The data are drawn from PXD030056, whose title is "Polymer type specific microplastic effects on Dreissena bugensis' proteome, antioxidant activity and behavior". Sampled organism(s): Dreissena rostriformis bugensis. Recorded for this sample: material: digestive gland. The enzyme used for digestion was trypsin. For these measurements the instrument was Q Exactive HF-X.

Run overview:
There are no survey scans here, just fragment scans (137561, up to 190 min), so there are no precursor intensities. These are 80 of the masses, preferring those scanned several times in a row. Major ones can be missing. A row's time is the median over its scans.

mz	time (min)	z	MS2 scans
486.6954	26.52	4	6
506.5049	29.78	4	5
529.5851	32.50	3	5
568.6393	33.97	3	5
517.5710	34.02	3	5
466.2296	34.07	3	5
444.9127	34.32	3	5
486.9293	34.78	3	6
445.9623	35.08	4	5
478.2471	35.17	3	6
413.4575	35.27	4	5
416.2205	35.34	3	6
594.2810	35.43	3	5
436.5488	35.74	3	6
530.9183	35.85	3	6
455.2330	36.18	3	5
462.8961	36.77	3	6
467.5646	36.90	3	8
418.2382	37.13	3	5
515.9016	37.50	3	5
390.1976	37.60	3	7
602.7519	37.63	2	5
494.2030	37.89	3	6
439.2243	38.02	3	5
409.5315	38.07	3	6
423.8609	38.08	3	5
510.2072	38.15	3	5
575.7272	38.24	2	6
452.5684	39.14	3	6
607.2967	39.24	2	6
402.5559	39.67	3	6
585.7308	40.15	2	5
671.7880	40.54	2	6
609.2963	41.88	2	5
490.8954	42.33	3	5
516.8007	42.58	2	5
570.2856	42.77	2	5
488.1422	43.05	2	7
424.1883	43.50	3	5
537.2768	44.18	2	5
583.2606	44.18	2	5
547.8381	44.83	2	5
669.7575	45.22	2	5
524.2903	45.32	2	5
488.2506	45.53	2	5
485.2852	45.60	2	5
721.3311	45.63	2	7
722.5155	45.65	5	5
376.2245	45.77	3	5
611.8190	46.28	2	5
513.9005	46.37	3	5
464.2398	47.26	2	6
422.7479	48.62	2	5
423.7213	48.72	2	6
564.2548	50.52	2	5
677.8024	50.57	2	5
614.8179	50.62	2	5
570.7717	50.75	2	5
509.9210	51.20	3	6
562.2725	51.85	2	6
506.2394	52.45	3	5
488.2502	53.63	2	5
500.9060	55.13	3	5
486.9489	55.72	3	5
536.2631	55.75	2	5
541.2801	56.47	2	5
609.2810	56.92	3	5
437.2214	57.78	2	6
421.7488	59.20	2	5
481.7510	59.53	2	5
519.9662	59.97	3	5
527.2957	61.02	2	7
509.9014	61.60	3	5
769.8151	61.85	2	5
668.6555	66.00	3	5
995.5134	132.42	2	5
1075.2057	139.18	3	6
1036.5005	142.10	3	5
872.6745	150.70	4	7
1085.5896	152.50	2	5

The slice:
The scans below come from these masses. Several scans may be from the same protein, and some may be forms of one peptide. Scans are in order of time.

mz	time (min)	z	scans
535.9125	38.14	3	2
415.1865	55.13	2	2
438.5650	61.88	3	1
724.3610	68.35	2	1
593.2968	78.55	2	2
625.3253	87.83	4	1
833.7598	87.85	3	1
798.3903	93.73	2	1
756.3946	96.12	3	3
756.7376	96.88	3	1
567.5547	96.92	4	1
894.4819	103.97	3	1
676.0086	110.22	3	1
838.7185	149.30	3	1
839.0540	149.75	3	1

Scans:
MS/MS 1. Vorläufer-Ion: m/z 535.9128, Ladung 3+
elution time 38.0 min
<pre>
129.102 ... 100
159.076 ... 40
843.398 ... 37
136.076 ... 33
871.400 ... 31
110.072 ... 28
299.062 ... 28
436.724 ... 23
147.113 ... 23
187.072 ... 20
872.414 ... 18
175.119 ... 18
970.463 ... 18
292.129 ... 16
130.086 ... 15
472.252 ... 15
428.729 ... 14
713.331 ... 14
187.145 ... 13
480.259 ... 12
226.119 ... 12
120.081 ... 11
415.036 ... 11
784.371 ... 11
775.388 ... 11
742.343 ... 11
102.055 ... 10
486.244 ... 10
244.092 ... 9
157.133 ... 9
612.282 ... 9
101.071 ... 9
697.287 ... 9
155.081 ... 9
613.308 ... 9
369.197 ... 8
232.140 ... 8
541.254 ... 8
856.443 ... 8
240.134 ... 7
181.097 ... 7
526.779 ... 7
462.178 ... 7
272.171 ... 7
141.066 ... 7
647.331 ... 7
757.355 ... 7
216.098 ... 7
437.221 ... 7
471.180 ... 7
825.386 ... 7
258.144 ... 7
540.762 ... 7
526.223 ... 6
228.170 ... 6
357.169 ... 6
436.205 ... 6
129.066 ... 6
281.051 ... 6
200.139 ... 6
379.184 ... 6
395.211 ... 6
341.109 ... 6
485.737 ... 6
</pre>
Assignments: 175.12 -> y1 +R | 232.14 -> y2 +G | 369.20 -> y3 +H | 612.28 -> y5 +NE | 713.33 -> y6 +T | 357.17 -> y6^2 | 784.37 -> y7 +A | 871.40 -> y8 +S | 436.21 -> y8^2 | 970.46 -> y9 +V | 485.74 -> y9^2 | 187.07 -> b2 +DA | 244.09 -> b3 +G | 540.76 -> y10-18^2 | 541.25 -> y10-17^2 | 159.08 -> a2 | 216.10 -> a3 | 240.13 -> internal-VSA-18 | 258.14 -> internal-VSA | 101.07 -> imm. Q | 102.06 -> imm. E | 110.07 -> imm. H | 136.08 -> imm. Y
Likeliest peptide: DAGTYQVSATNEHGR
Match probability: 0.99
Protein: non-specific serine/threonine protein kinase (DPMN_189463, A0A9D4IC82, Dreissena polymorpha)

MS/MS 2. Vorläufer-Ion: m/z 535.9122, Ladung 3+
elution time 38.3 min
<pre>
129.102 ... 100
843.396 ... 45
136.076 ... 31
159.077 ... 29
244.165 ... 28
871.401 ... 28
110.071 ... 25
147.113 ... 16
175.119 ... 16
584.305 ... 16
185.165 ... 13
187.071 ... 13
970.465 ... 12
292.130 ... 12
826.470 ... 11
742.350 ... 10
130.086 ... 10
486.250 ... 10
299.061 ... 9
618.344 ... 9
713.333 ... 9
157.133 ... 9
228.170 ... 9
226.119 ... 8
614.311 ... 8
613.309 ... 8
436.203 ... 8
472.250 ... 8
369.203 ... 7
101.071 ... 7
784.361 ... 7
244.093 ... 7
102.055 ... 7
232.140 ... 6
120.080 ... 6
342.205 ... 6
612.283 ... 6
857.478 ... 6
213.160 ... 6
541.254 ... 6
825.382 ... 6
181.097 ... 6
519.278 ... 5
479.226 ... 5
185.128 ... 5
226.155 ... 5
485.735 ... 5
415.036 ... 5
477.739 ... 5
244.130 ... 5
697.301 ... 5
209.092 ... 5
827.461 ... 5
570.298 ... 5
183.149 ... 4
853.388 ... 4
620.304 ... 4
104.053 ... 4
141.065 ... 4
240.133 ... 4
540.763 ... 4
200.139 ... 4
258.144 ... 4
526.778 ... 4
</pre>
The same precursor as scan 1 and at about the same time. Shared peaks include that scan's y3, y5, y6, y7, y8, y8^2, y9 and y9^2.
Assignments: 175.12 -> y1 +R | 232.14 -> y2 +G | 369.20 -> y3 +H | 612.28 -> y5 +NE | 713.33 -> y6 +T | 784.36 -> y7 +A | 871.40 -> y8 +S | 436.20 -> y8^2 | 970.47 -> y9 +V | 485.74 -> y9^2 | 187.07 -> b2 +DA | 244.09 -> b3 +G | 853.39 -> y8-18 | 540.76 -> y10-18^2 | 541.25 -> y10-17^2 | 159.08 -> a2 | 240.13 -> internal-VSA-18 | 258.14 -> internal-VSA | 101.07 -> imm. Q | 102.06 -> imm. E | 110.07 -> imm. H | 136.08 -> imm. Y
Likeliest peptide: DAGTYQVSATNEHGR
Match probability: 0.99
Protein: non-specific serine/threonine protein kinase (DPMN_189463, A0A9D4IC82, Dreissena polymorpha)

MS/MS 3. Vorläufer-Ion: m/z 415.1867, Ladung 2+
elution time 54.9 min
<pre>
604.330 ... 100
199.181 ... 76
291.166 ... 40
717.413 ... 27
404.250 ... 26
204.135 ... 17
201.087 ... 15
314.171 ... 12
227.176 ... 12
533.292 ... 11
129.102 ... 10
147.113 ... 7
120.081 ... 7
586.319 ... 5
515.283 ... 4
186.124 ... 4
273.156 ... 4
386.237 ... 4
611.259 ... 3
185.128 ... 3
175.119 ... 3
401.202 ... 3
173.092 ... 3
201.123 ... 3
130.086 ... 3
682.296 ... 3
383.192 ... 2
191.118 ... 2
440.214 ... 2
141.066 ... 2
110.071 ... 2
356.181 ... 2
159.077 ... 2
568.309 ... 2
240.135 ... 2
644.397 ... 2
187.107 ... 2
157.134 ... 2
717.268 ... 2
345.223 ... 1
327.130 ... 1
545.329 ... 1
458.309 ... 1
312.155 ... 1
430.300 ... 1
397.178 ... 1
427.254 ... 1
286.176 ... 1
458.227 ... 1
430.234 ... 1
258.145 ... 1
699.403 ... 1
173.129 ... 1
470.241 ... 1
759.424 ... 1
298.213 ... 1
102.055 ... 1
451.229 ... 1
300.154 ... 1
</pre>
Assignments: no assignments
Likeliest peptide: no confident match

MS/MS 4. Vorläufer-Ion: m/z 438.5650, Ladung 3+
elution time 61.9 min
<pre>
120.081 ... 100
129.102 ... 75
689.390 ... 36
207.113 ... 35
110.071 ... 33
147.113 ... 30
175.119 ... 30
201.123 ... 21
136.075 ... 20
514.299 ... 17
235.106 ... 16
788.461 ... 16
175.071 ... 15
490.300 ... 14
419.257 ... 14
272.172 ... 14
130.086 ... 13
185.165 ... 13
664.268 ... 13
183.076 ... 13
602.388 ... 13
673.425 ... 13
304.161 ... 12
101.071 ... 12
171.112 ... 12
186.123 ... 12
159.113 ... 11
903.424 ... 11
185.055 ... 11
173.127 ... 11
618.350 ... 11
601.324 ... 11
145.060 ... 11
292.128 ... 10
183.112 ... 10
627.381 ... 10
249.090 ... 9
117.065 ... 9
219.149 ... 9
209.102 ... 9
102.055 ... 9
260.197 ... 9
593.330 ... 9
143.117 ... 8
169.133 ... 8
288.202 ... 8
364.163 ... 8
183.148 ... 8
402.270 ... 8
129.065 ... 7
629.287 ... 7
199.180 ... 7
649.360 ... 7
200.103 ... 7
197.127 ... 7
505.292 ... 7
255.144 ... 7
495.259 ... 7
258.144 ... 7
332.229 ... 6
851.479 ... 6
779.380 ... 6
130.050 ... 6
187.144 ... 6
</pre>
Assignments: 147.11 -> y1 +K | 332.23 -> y3 +GK | 419.26 -> y4 +S | 490.30 -> y5 +A | 618.35 -> y6 +Q | 689.39 -> y7 +A | 788.46 -> y8 +V | 145.06 -> b2 +SG | 292.13 -> b3 +F | 129.10 -> y1-18 | 130.09 -> y1-17 | 601.32 -> y6-17 | 117.07 -> a2 | 101.07 -> imm. Q | 120.08 -> imm. F
Likeliest peptide: SGFSFVAQASGKK
Match probability: 0.99
Protein: PDZ domain-containing protein (DPMN_082123, A0A9D3YA55, Dreissena polymorpha)

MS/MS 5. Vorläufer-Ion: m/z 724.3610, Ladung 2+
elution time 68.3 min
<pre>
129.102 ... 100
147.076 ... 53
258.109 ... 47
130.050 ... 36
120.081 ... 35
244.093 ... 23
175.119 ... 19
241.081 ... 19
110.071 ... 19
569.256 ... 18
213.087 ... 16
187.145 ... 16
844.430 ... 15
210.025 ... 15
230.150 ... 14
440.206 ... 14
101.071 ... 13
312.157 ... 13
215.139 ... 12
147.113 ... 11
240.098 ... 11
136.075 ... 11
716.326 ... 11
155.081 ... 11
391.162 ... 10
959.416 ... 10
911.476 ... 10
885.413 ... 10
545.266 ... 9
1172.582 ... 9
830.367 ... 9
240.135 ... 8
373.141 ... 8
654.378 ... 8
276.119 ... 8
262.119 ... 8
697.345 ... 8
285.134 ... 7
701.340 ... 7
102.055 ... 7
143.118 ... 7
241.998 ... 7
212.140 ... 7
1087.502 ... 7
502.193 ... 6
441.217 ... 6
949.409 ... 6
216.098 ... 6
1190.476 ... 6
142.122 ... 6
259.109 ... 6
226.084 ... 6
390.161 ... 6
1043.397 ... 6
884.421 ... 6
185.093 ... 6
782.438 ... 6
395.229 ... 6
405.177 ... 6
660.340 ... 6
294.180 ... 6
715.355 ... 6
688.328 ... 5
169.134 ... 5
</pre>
Assignments: 147.08 -> y1 +Q | 276.12 -> y2 +E | 390.16 -> y3 +N | 215.14 -> b2 +LT | 654.38 -> b6 | 782.44 -> b7 +Q | 911.48 -> b8 +E | 1172.58 -> b10 +FN | 130.05 -> y1-17 | 258.11 -> y2-18 | 187.15 -> a2 | 715.36 -> prec-18^2 | 312.16 -> internal-PDV | 391.16 -> internal-EFN | 405.18 -> internal-QEF | 569.26 -> internal-PDVQE | 716.33 -> internal-PDVQEF | 101.07 -> imm. Q | 102.06 -> imm. E | 120.08 -> imm. F
Likeliest peptide: LTKPDVQEFNEQ
Match probability: 0.99
Protein: PDZ domain-containing protein (DPMN_082123, A0A9D3YA55, Dreissena polymorpha)

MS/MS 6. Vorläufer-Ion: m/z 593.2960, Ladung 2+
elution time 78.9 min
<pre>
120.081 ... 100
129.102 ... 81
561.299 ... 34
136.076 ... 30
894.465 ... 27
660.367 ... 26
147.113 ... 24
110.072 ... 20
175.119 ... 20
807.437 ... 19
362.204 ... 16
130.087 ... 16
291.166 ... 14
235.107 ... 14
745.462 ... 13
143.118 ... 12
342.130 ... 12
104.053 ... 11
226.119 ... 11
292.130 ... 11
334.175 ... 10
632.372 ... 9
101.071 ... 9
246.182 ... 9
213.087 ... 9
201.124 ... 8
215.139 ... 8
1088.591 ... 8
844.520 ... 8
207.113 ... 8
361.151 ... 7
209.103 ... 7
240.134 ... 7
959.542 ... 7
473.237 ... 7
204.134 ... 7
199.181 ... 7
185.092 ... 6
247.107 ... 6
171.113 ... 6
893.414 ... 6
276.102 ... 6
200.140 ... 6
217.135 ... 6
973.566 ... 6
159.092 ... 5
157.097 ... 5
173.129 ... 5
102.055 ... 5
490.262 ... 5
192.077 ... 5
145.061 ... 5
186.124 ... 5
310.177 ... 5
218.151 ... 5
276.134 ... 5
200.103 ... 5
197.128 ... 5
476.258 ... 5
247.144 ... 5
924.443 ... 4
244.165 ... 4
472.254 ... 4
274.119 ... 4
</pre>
Relative to scan 4, this peptide measures about 128.10 Da lighter. Shared peaks include scan 4's b2, b3 and y1. Shifted by that mass: scan 4's y3 to 204.13 (y2 here), y4 to 291.17 (y3 here), y5 to 362.20 (y4 here), y6 to 490.26 (y5 here), y7 to 561.30 (y6 here).
Assignments: 147.11 -> y1 +K | 204.13 -> y2 +G | 291.17 -> y3 +S | 362.20 -> y4 +A | 490.26 -> y5 +Q | 561.30 -> y6 +A | 660.37 -> y7 +V | 807.44 -> y8 +F | 894.47 -> y9 +S | 145.06 -> b2 +SG | 292.13 -> b3 +F | 129.10 -> y1-18 | 130.09 -> y1-17 | 186.12 -> y2-18 | 472.25 -> y5-18 | 473.24 -> y5-17 | 274.12 -> b3-18 | 361.15 -> b4-18 | 143.12 -> internal-VA-28 | 171.11 -> internal-VA | 200.10 -> internal-AQ | 207.11 -> internal-FS-28 | 235.11 -> internal-FS | 247.14 -> internal-FV | 334.18 -> internal-SFV | 101.07 -> imm. Q | 120.08 -> imm. F
Likeliest peptide: SGFSFVAQASGK
Match probability: 0.99
Protein: PDZ domain-containing protein (DPMN_082123, A0A9D3YA55, Dreissena polymorpha)

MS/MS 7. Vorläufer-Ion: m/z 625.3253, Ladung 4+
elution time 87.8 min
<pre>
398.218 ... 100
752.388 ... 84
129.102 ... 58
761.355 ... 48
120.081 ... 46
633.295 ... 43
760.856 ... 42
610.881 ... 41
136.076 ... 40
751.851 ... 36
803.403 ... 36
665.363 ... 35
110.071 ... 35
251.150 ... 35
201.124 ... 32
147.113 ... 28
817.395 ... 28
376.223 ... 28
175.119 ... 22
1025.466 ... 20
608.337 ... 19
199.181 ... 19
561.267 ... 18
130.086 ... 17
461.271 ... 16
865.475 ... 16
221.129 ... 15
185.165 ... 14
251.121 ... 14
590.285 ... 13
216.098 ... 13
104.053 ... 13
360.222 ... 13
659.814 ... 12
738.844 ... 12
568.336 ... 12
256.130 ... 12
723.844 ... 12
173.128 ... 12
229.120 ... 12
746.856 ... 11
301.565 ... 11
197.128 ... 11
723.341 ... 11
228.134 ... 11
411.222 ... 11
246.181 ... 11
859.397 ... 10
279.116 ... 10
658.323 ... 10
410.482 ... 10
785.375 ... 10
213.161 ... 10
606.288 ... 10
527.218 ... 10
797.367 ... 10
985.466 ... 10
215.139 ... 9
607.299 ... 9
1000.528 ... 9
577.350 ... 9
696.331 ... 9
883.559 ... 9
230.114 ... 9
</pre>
Assignments: 147.11 -> y1 +K | 246.18 -> y2 +V | 461.27 -> y4 +TN | 608.34 -> y5 +F | 665.36 -> y6 +G | 752.39 -> y7 +S | 865.48 -> y8 +I | 213.16 -> b2 +LV | 360.22 -> b3 +F | 785.38 -> b6 +HC[+57.0215]Q | 561.27 -> b9^2 +QAH | 633.30 -> b11^2 +GS | 760.86 -> b14^2 +PTG | 817.40 -> b15^2 +I | 129.10 -> y1-18 | 130.09 -> y1-17 | 723.34 -> b13-18^2 | 751.85 -> b14-18^2 | 185.17 -> a2 | 256.13 -> internal-PTG | 110.07 -> imm. H | 120.08 -> imm. F | 723.84 -> b13-18^2 iso1 | 761.36 -> b14^2 iso1
Likeliest peptide: LVFHC[+57.0215]QQAHGSPTGIISGFTNVK
Match probability: 0.90
Protein: PDZ domain-containing protein (DPMN_082123, A0A9D3YA55, Dreissena polymorpha)

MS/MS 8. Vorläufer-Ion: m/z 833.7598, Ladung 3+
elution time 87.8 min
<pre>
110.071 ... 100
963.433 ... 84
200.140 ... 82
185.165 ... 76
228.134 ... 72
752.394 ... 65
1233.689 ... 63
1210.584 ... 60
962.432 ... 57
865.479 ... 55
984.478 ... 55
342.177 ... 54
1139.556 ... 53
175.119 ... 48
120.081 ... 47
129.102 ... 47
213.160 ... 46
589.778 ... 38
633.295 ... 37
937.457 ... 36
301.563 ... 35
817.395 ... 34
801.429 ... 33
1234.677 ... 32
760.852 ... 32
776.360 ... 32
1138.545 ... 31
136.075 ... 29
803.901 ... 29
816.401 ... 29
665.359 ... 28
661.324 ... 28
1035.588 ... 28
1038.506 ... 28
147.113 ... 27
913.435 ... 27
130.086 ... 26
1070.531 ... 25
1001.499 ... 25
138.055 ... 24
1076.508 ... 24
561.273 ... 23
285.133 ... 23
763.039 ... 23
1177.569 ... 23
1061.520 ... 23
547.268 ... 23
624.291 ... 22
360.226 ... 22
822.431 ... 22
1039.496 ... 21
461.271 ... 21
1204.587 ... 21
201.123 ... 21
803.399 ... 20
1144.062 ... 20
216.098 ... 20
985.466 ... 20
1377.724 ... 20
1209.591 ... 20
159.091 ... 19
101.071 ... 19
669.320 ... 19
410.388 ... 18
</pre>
Assignments: 147.11 -> y1 +K | 461.27 -> y4 +TNV | 665.36 -> y6 +GF | 752.39 -> y7 +S | 865.48 -> y8 +I | 1035.59 -> y10 +GI | 1233.69 -> y12 +PT | 1377.72 -> y14 +GS | 1001.50 -> y19^2 | 213.16 -> b2 +LV | 360.23 -> b3 +F | 913.44 -> b7 | 984.48 -> b8 +A | 561.27 -> b9^2 +H | 589.78 -> b10^2 +G | 633.30 -> b11^2 +S | 760.85 -> b14^2 +PTG | 817.40 -> b15^2 +I | 129.10 -> y1-18 | 130.09 -> y1-17 | 624.29 -> b11-18^2 | 937.46 -> b18-17^2 | 1061.52 -> b20-17^2 | 185.17 -> a2 | 201.12 -> internal-IS | 216.10 -> internal-TN | 285.13 -> internal-FH | 101.07 -> imm. Q | 110.07 -> imm. H | 120.08 -> imm. F
Likeliest peptide: LVFHC[+57.0215]QQAHGSPTGIISGFTNVK at M+1
Match probability: 0.99
Protein: PDZ domain-containing protein (DPMN_082123, A0A9D3YA55, Dreissena polymorpha)

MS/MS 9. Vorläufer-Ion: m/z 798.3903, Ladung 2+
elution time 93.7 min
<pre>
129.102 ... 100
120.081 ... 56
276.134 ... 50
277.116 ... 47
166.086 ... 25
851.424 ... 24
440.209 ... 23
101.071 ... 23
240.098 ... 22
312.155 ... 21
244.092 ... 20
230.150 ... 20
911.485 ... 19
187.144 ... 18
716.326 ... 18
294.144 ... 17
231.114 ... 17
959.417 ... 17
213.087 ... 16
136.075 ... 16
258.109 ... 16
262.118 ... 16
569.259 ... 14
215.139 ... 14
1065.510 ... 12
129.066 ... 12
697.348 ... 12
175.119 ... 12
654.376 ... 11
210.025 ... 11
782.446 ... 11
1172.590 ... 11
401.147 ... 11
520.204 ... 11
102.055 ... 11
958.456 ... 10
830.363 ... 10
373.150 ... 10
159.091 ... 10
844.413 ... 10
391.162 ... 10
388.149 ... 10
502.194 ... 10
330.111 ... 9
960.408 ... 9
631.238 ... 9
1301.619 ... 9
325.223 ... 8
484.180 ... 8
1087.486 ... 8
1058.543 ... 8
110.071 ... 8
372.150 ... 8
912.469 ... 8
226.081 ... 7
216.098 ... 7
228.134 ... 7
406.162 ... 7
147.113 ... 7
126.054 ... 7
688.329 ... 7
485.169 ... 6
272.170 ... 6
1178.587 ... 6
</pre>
Assignments: 166.09 -> y1 +F | 294.14 -> y2 +Q | 215.14 -> b2 +LT | 654.38 -> b6 | 782.45 -> b7 +Q | 911.49 -> b8 +E | 1058.54 -> b9 +F | 1172.59 -> b10 +N | 1301.62 -> b11 +E | 276.13 -> y2-18 | 277.12 -> y2-17 | 406.16 -> y3-17 | 520.20 -> y4-17 | 325.22 -> b3-18 | 187.14 -> a2 | 312.16 -> internal-PDV | 372.15 -> internal-NEQ | 373.15 -> internal-EFN-18 | 391.16 -> internal-EFN | 569.26 -> internal-PDVQE | 716.33 -> internal-PDVQEF | 101.07 -> imm. Q | 102.06 -> imm. E | 120.08 -> imm. F
Likeliest peptide: LTKPDVQEFNEQF at M+1
Match probability: 0.99
Protein: PDZ domain-containing protein (DPMN_082123, A0A9D3YA55, Dreissena polymorpha)

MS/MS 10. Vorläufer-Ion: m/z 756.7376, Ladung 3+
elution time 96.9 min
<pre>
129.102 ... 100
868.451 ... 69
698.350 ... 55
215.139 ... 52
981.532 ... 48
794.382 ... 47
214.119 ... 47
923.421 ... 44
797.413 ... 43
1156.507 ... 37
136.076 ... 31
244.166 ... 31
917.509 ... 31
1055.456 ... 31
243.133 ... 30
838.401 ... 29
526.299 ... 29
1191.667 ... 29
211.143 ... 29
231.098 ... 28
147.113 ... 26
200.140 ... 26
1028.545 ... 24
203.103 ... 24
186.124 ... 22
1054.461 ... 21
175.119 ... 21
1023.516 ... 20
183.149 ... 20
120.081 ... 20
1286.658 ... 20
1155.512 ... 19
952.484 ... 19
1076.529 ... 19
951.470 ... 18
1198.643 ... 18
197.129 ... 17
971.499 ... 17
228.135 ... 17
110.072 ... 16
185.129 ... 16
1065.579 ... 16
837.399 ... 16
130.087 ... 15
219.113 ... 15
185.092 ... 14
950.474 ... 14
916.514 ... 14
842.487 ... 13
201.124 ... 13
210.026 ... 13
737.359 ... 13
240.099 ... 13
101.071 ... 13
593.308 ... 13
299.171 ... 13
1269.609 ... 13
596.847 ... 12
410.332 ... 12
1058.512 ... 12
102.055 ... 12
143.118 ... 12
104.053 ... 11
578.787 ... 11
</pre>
Assignments: 147.11 -> y1 +K | 526.30 -> y4 +HIE | 698.35 -> y6 +GD | 797.41 -> y7 +V | 868.45 -> y8 +A | 981.53 -> y9 +I | 1191.67 -> y11 +PL | 1076.53 -> b10 | 1286.66 -> b12 +PL | 129.10 -> y1-18 | 130.09 -> y1-17 | 1058.51 -> b10-18 | 578.79 -> b11-17^2 | 228.14 -> internal-AVG | 102.06 -> imm. E | 104.05 -> imm. M | 110.07 -> imm. H
Likeliest peptide: IKEGSIMDTTPLIAVGDHIEK at M+1
Match probability: 0.90
Protein: PDZ domain-containing protein (DPMN_082123, A0A9D3YA55, Dreissena polymorpha)

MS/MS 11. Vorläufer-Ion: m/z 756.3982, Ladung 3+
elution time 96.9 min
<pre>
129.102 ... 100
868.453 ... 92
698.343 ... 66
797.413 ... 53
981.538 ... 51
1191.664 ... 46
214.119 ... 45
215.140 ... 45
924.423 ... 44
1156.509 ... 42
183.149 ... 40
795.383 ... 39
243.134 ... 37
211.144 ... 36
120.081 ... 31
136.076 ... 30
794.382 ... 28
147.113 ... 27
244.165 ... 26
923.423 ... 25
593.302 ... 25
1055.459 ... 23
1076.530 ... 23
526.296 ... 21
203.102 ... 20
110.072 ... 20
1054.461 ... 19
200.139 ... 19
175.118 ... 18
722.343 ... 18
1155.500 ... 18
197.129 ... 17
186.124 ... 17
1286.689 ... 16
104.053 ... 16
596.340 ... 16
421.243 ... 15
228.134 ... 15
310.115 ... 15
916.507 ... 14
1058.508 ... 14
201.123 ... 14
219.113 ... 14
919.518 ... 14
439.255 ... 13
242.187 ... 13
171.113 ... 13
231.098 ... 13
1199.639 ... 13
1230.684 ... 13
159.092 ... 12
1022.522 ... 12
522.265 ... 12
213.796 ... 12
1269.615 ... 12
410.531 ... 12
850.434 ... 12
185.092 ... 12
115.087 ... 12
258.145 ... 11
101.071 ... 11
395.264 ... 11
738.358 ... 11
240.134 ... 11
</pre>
Assignments: 147.11 -> y1 +K | 526.30 -> y4 +HIE | 698.34 -> y6 +GD | 797.41 -> y7 +V | 868.45 -> y8 +A | 981.54 -> y9 +I | 1191.66 -> y11 +PL | 596.34 -> y11^2 | 242.19 -> b2 +IK | 258.15 -> b5^2 +EGS | 1076.53 -> b10 | 129.10 -> y1-18 | 850.43 -> y8-18 | 1058.51 -> b10-18 | 228.13 -> internal-AVG | 310.12 -> internal-GDH | 395.26 -> internal-PLIA | 104.05 -> imm. M | 110.07 -> imm. H
Likeliest peptide: IKEGSIMDTTPLIAVGDHIEK
Match probability: 0.90
Protein: PDZ domain-containing protein (DPMN_082123, A0A9D3YA55, Dreissena polymorpha)

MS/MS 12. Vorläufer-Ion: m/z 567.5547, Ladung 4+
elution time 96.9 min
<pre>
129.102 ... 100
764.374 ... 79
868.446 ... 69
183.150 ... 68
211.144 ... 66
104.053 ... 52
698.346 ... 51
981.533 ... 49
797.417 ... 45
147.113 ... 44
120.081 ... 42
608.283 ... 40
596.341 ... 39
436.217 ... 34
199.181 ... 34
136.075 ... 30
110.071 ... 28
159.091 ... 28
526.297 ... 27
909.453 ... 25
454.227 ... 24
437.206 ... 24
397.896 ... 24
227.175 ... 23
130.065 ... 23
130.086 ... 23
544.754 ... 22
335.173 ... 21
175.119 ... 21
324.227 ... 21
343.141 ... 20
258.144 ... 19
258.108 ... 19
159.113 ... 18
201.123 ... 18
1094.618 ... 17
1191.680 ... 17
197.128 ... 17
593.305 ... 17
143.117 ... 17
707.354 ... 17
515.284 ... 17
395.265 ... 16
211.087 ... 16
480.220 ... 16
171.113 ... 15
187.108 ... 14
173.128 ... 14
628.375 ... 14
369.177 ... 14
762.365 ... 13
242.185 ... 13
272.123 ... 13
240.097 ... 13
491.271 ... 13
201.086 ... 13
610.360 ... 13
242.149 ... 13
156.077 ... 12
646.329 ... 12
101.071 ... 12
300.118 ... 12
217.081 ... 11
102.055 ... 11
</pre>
The same neutral mass as scan 11, in a different charge state and at about the same time. The peaks in common include that scan's y1, y4, y6, y7, y8, y9, y11 and y11^2.
Assignments: 147.11 -> y1 +K | 526.30 -> y4 +HIE | 698.35 -> y6 +GD | 797.42 -> y7 +V | 868.45 -> y8 +A | 981.53 -> y9 +I | 491.27 -> y9^2 | 1094.62 -> y10 +L | 1191.68 -> y11 +P | 596.34 -> y11^2 | 397.90 -> y11^3 | 242.19 -> b2 +IK | 515.28 -> b5 +EGS | 258.14 -> b5^2 | 628.38 -> b6 +I | 129.10 -> y1-18 | 130.09 -> y1-17 | 610.36 -> b6-18 | 272.12 -> internal-VGD | 324.23 -> internal-PLI | 395.27 -> internal-PLIA | 102.06 -> imm. E | 104.05 -> imm. M | 110.07 -> imm. H
Likeliest peptide: IKEGSIMDTTPLIAVGDHIEK
Match probability: 0.99
Protein: PDZ domain-containing protein (DPMN_082123, A0A9D3YA55, Dreissena polymorpha)

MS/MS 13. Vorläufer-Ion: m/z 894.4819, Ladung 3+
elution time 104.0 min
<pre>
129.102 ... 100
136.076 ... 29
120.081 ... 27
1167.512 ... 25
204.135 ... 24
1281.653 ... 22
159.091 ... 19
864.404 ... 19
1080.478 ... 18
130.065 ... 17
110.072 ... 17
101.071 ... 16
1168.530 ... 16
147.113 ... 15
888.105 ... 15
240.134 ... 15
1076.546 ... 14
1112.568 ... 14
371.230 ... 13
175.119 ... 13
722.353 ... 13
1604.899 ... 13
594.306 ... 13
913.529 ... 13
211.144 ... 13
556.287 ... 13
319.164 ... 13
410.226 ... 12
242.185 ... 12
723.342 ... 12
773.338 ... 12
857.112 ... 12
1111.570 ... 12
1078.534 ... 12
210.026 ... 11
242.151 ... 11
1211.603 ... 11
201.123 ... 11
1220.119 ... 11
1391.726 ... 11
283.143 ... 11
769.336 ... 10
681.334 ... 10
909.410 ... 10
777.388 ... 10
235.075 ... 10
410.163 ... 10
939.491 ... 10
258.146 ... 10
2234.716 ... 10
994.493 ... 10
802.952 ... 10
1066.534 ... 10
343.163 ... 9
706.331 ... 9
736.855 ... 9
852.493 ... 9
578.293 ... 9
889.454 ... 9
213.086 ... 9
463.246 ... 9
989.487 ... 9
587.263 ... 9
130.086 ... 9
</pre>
Assignments: 147.11 -> y1 +K | 204.14 -> y2 +G | 319.16 -> y3 +D | 1111.57 -> y10 | 556.29 -> y10^2 | 1604.90 -> y15 | 802.95 -> y15^2 | 1220.12 -> y23^2 | 242.19 -> b2 +IK | 371.23 -> b3 +E | 258.15 -> b5^2 +GS | 1076.55 -> b10 | 129.10 -> y1-18 | 130.09 -> y1-17 | 1211.60 -> y23-17^2 | 578.29 -> b11-18^2 | 343.16 -> internal-AVGD | 110.07 -> imm. H | 1112.57 -> y10 iso1
Likeliest peptide: IKEGSIMDTTPLIAVGDHIEKIDGK at M+1
Match probability: 0.90
Protein: PDZ domain-containing protein (DPMN_082123, A0A9D3YA55, Dreissena polymorpha)

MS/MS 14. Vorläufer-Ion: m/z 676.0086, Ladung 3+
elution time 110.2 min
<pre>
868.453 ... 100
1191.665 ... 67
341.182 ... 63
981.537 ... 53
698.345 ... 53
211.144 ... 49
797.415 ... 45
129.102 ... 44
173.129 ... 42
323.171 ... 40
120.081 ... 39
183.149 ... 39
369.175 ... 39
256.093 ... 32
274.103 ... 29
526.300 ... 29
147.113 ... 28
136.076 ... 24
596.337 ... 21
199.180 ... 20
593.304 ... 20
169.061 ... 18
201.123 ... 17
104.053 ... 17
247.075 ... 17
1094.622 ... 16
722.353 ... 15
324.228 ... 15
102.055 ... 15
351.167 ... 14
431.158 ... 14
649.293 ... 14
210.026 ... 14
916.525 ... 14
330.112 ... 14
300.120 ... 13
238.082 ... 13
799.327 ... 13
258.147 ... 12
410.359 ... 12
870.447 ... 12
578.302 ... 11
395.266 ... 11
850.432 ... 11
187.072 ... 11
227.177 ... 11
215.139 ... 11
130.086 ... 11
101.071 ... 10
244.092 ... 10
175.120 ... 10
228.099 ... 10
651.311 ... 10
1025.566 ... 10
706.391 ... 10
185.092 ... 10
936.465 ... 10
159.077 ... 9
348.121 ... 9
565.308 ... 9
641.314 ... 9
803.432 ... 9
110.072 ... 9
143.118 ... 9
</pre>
Relative to scan 11, the neutral mass is about 241.17 Da lighter. The peaks in common include scan 11's y1, y4, y6, y7, y8, y9, y11 and y11^2.
Assignments: 147.11 -> y1 +K | 526.30 -> y4 +HIE | 698.35 -> y6 +GD | 797.42 -> y7 +V | 868.45 -> y8 +A | 981.54 -> y9 +I | 1094.62 -> y10 +L | 1191.67 -> y11 +P | 596.34 -> y11^2 | 187.07 -> b2 +EG | 274.10 -> b3 +S | 129.10 -> y1-18 | 130.09 -> y1-17 | 258.15 -> y2-18 | 850.43 -> y8-18 | 169.06 -> b2-18 | 256.09 -> b3-18 | 369.18 -> b4-18 | 102.06 -> a1 | 159.08 -> a2 | 173.13 -> internal-SI-28 | 183.15 -> internal-PL-28 | 199.18 -> internal-LI-28 | 201.12 -> internal-SI | 211.14 -> internal-PL | 227.18 -> internal-LI | 247.08 -> internal-MD | 324.23 -> internal-PLI | 330.11 -> internal-MDT-18 | 348.12 -> internal-MDT | 395.27 -> internal-PLIA | 104.05 -> imm. M | 110.07 -> imm. H
Likeliest peptide: EGSIMDTTPLIAVGDHIEK
Match probability: 0.99
Protein: PDZ domain-containing protein (DPMN_082123, A0A9D3YA55, Dreissena polymorpha)

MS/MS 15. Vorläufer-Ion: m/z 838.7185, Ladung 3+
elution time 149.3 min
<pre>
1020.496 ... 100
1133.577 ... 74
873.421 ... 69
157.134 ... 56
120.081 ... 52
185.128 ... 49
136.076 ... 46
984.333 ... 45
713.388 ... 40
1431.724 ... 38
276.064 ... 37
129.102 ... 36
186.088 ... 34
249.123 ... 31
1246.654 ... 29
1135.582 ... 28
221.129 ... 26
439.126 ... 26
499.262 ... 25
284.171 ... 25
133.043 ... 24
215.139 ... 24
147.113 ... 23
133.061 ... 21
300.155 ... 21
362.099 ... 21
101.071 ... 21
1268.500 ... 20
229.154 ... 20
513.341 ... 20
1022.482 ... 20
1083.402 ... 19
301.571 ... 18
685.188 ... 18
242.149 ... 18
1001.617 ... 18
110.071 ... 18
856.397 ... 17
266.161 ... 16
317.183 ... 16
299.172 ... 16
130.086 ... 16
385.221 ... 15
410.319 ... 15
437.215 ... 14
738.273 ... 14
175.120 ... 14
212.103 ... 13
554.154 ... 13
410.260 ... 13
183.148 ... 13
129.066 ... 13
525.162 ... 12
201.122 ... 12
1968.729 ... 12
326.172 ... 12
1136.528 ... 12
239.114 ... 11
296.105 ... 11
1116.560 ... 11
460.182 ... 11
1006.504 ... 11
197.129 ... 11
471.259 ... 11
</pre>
Assignments: 147.11 -> y1 +K | 284.17 -> y2 +H | 385.22 -> y3 +T | 499.26 -> y4 +N | 713.39 -> y6 +TL | 873.42 -> y7 +C[+57.0215] | 437.22 -> y7^2 | 1020.50 -> y8 +F | 1133.58 -> y9 +L | 1246.65 -> y10 +I | 1431.72 -> y12 +GQ | 185.13 -> b2 +IA | 300.16 -> b3 +D | 460.18 -> b4 +C[+57.0215] | 738.27 -> b6 +YD | 984.33 -> b8 +MD | 1083.40 -> b9 +V | 1268.50 -> b11 +GQ | 129.10 -> y1-18 | 130.09 -> y1-17 | 266.16 -> y2-18 | 856.40 -> y7-17 | 1116.56 -> y9-17 | 157.13 -> a2 | 186.09 -> internal-GQ | 197.13 -> internal-TL-18 | 215.14 -> internal-TL | 239.11 -> internal-TH | 242.15 -> internal-QI | 276.06 -> internal-DC[+57.0215] | 299.17 -> internal-GQI | 362.10 -> internal-DMD | 439.13 -> internal-DC[+57.0215]Y | 525.16 -> internal-YDMD | 554.15 -> internal-DC[+57.0215]YD | 101.07 -> imm. Q | 110.07 -> imm. H | 120.08 -> imm. F | 133.04 -> imm. C(cam) | 136.08 -> imm. Y
Likeliest peptide: IADC[+57.0215]YDMDVGQILFC[+57.0215]TLNTHK
Match probability: 0.99
Protein: PDZ domain-containing protein (DPMN_082123, A0A9D3YA55, Dreissena polymorpha)

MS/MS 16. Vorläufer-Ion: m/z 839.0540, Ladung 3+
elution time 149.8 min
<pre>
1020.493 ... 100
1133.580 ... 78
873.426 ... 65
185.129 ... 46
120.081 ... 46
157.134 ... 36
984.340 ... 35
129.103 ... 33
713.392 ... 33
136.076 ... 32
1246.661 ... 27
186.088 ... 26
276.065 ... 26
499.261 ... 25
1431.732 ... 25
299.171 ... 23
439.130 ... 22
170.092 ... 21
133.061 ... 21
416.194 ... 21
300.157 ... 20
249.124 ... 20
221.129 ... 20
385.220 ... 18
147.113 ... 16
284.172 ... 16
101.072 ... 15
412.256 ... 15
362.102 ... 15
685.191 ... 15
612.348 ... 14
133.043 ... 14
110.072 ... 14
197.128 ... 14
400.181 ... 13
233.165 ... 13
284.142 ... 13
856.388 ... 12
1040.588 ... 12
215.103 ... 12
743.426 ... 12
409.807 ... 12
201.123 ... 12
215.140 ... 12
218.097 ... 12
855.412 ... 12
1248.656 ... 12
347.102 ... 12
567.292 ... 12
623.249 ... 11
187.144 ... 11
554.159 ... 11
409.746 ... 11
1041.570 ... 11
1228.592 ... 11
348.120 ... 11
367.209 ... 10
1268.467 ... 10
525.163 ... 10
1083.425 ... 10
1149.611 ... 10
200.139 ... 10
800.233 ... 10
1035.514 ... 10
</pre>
Assignments: 147.11 -> y1 +K | 284.17 -> y2 +H | 385.22 -> y3 +T | 499.26 -> y4 +N | 612.35 -> y5 +L | 713.39 -> y6 +T | 873.43 -> y7 +C[+57.0215] | 1020.49 -> y8 +F | 1133.58 -> y9 +L | 567.29 -> y9^2 | 1246.66 -> y10 +I | 1431.73 -> y12 +GQ | 185.13 -> b2 +IA | 300.16 -> b3 +D | 623.25 -> b5 +C[+57.0215]Y | 984.34 -> b8 +DMD | 129.10 -> y1-18 | 367.21 -> y3-18 | 855.41 -> y7-18 | 157.13 -> a2 | 186.09 -> internal-GQ | 187.14 -> internal-TL-28 | 197.13 -> internal-TL-18 | 215.10 -> internal-DV | 215.14 -> internal-TL | 276.07 -> internal-DC[+57.0215] | 299.17 -> internal-GQI | 347.10 -> internal-ADC[+57.0215] | 362.10 -> internal-DMD | 400.18 -> internal-DVGQ | 412.26 -> internal-GQIL | 439.13 -> internal-DC[+57.0215]Y | 525.16 -> internal-YDMD | 554.16 -> internal-DC[+57.0215]YD | 101.07 -> imm. Q | 110.07 -> imm. H | 120.08 -> imm. F | 133.04 -> imm. C(cam) | 136.08 -> imm. Y
Likeliest peptide: IADC[+57.0215]YDMDVGQILFC[+57.0215]TLNTHK at M+1
Match probability: 0.99
Protein: PDZ domain-containing protein (DPMN_082123, A0A9D3YA55, Dreissena polymorpha)

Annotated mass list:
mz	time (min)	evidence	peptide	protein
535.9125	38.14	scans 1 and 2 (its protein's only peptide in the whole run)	DAGTYQVSATNEHGR	non-specific serine/threonine protein kinase (A0A9D4IC82) (rests on one peptide)
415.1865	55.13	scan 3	unlabelled	-
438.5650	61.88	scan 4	SGFSFVAQASGKK	PDZ domain-containing protein (A0A9D3YA55)
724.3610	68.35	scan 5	LTKPDVQEFNEQ	PDZ domain-containing protein (A0A9D3YA55)
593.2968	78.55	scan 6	SGFSFVAQASGK	PDZ domain-containing protein (A0A9D3YA55)
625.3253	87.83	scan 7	LVFHC[+57.0215]QQAHGSPTGIISGFTNVK	PDZ domain-containing protein (A0A9D3YA55)
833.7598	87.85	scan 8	LVFHC[+57.0215]QQAHGSPTGIISGFTNVK at M+1	PDZ domain-containing protein (A0A9D3YA55)
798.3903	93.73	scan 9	LTKPDVQEFNEQF at M+1	PDZ domain-containing protein (A0A9D3YA55)
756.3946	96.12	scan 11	IKEGSIMDTTPLIAVGDHIEK	PDZ domain-containing protein (A0A9D3YA55)
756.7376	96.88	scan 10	IKEGSIMDTTPLIAVGDHIEK at M+1	PDZ domain-containing protein (A0A9D3YA55)
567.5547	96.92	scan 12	IKEGSIMDTTPLIAVGDHIEK	PDZ domain-containing protein (A0A9D3YA55)
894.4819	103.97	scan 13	IKEGSIMDTTPLIAVGDHIEKIDGK at M+1	PDZ domain-containing protein (A0A9D3YA55)
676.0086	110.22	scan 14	EGSIMDTTPLIAVGDHIEK	PDZ domain-containing protein (A0A9D3YA55)
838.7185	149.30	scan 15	IADC[+57.0215]YDMDVGQILFC[+57.0215]TLNTHK	PDZ domain-containing protein (A0A9D3YA55)
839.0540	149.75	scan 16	IADC[+57.0215]YDMDVGQILFC[+57.0215]TLNTHK at M+1	PDZ domain-containing protein (A0A9D3YA55)

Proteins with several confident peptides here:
- Scans 4, 5, 6, 7, 8, 9, 10, 11, 12, 13, 14, 15 and 16: 9 peptides of PDZ domain-containing protein (DPMN_082123, A0A9D3YA55, Dreissena polymorpha). These scans cover residues 58-80, 86-106, 160-184, 217-229 and 331-343 of its 343 residues.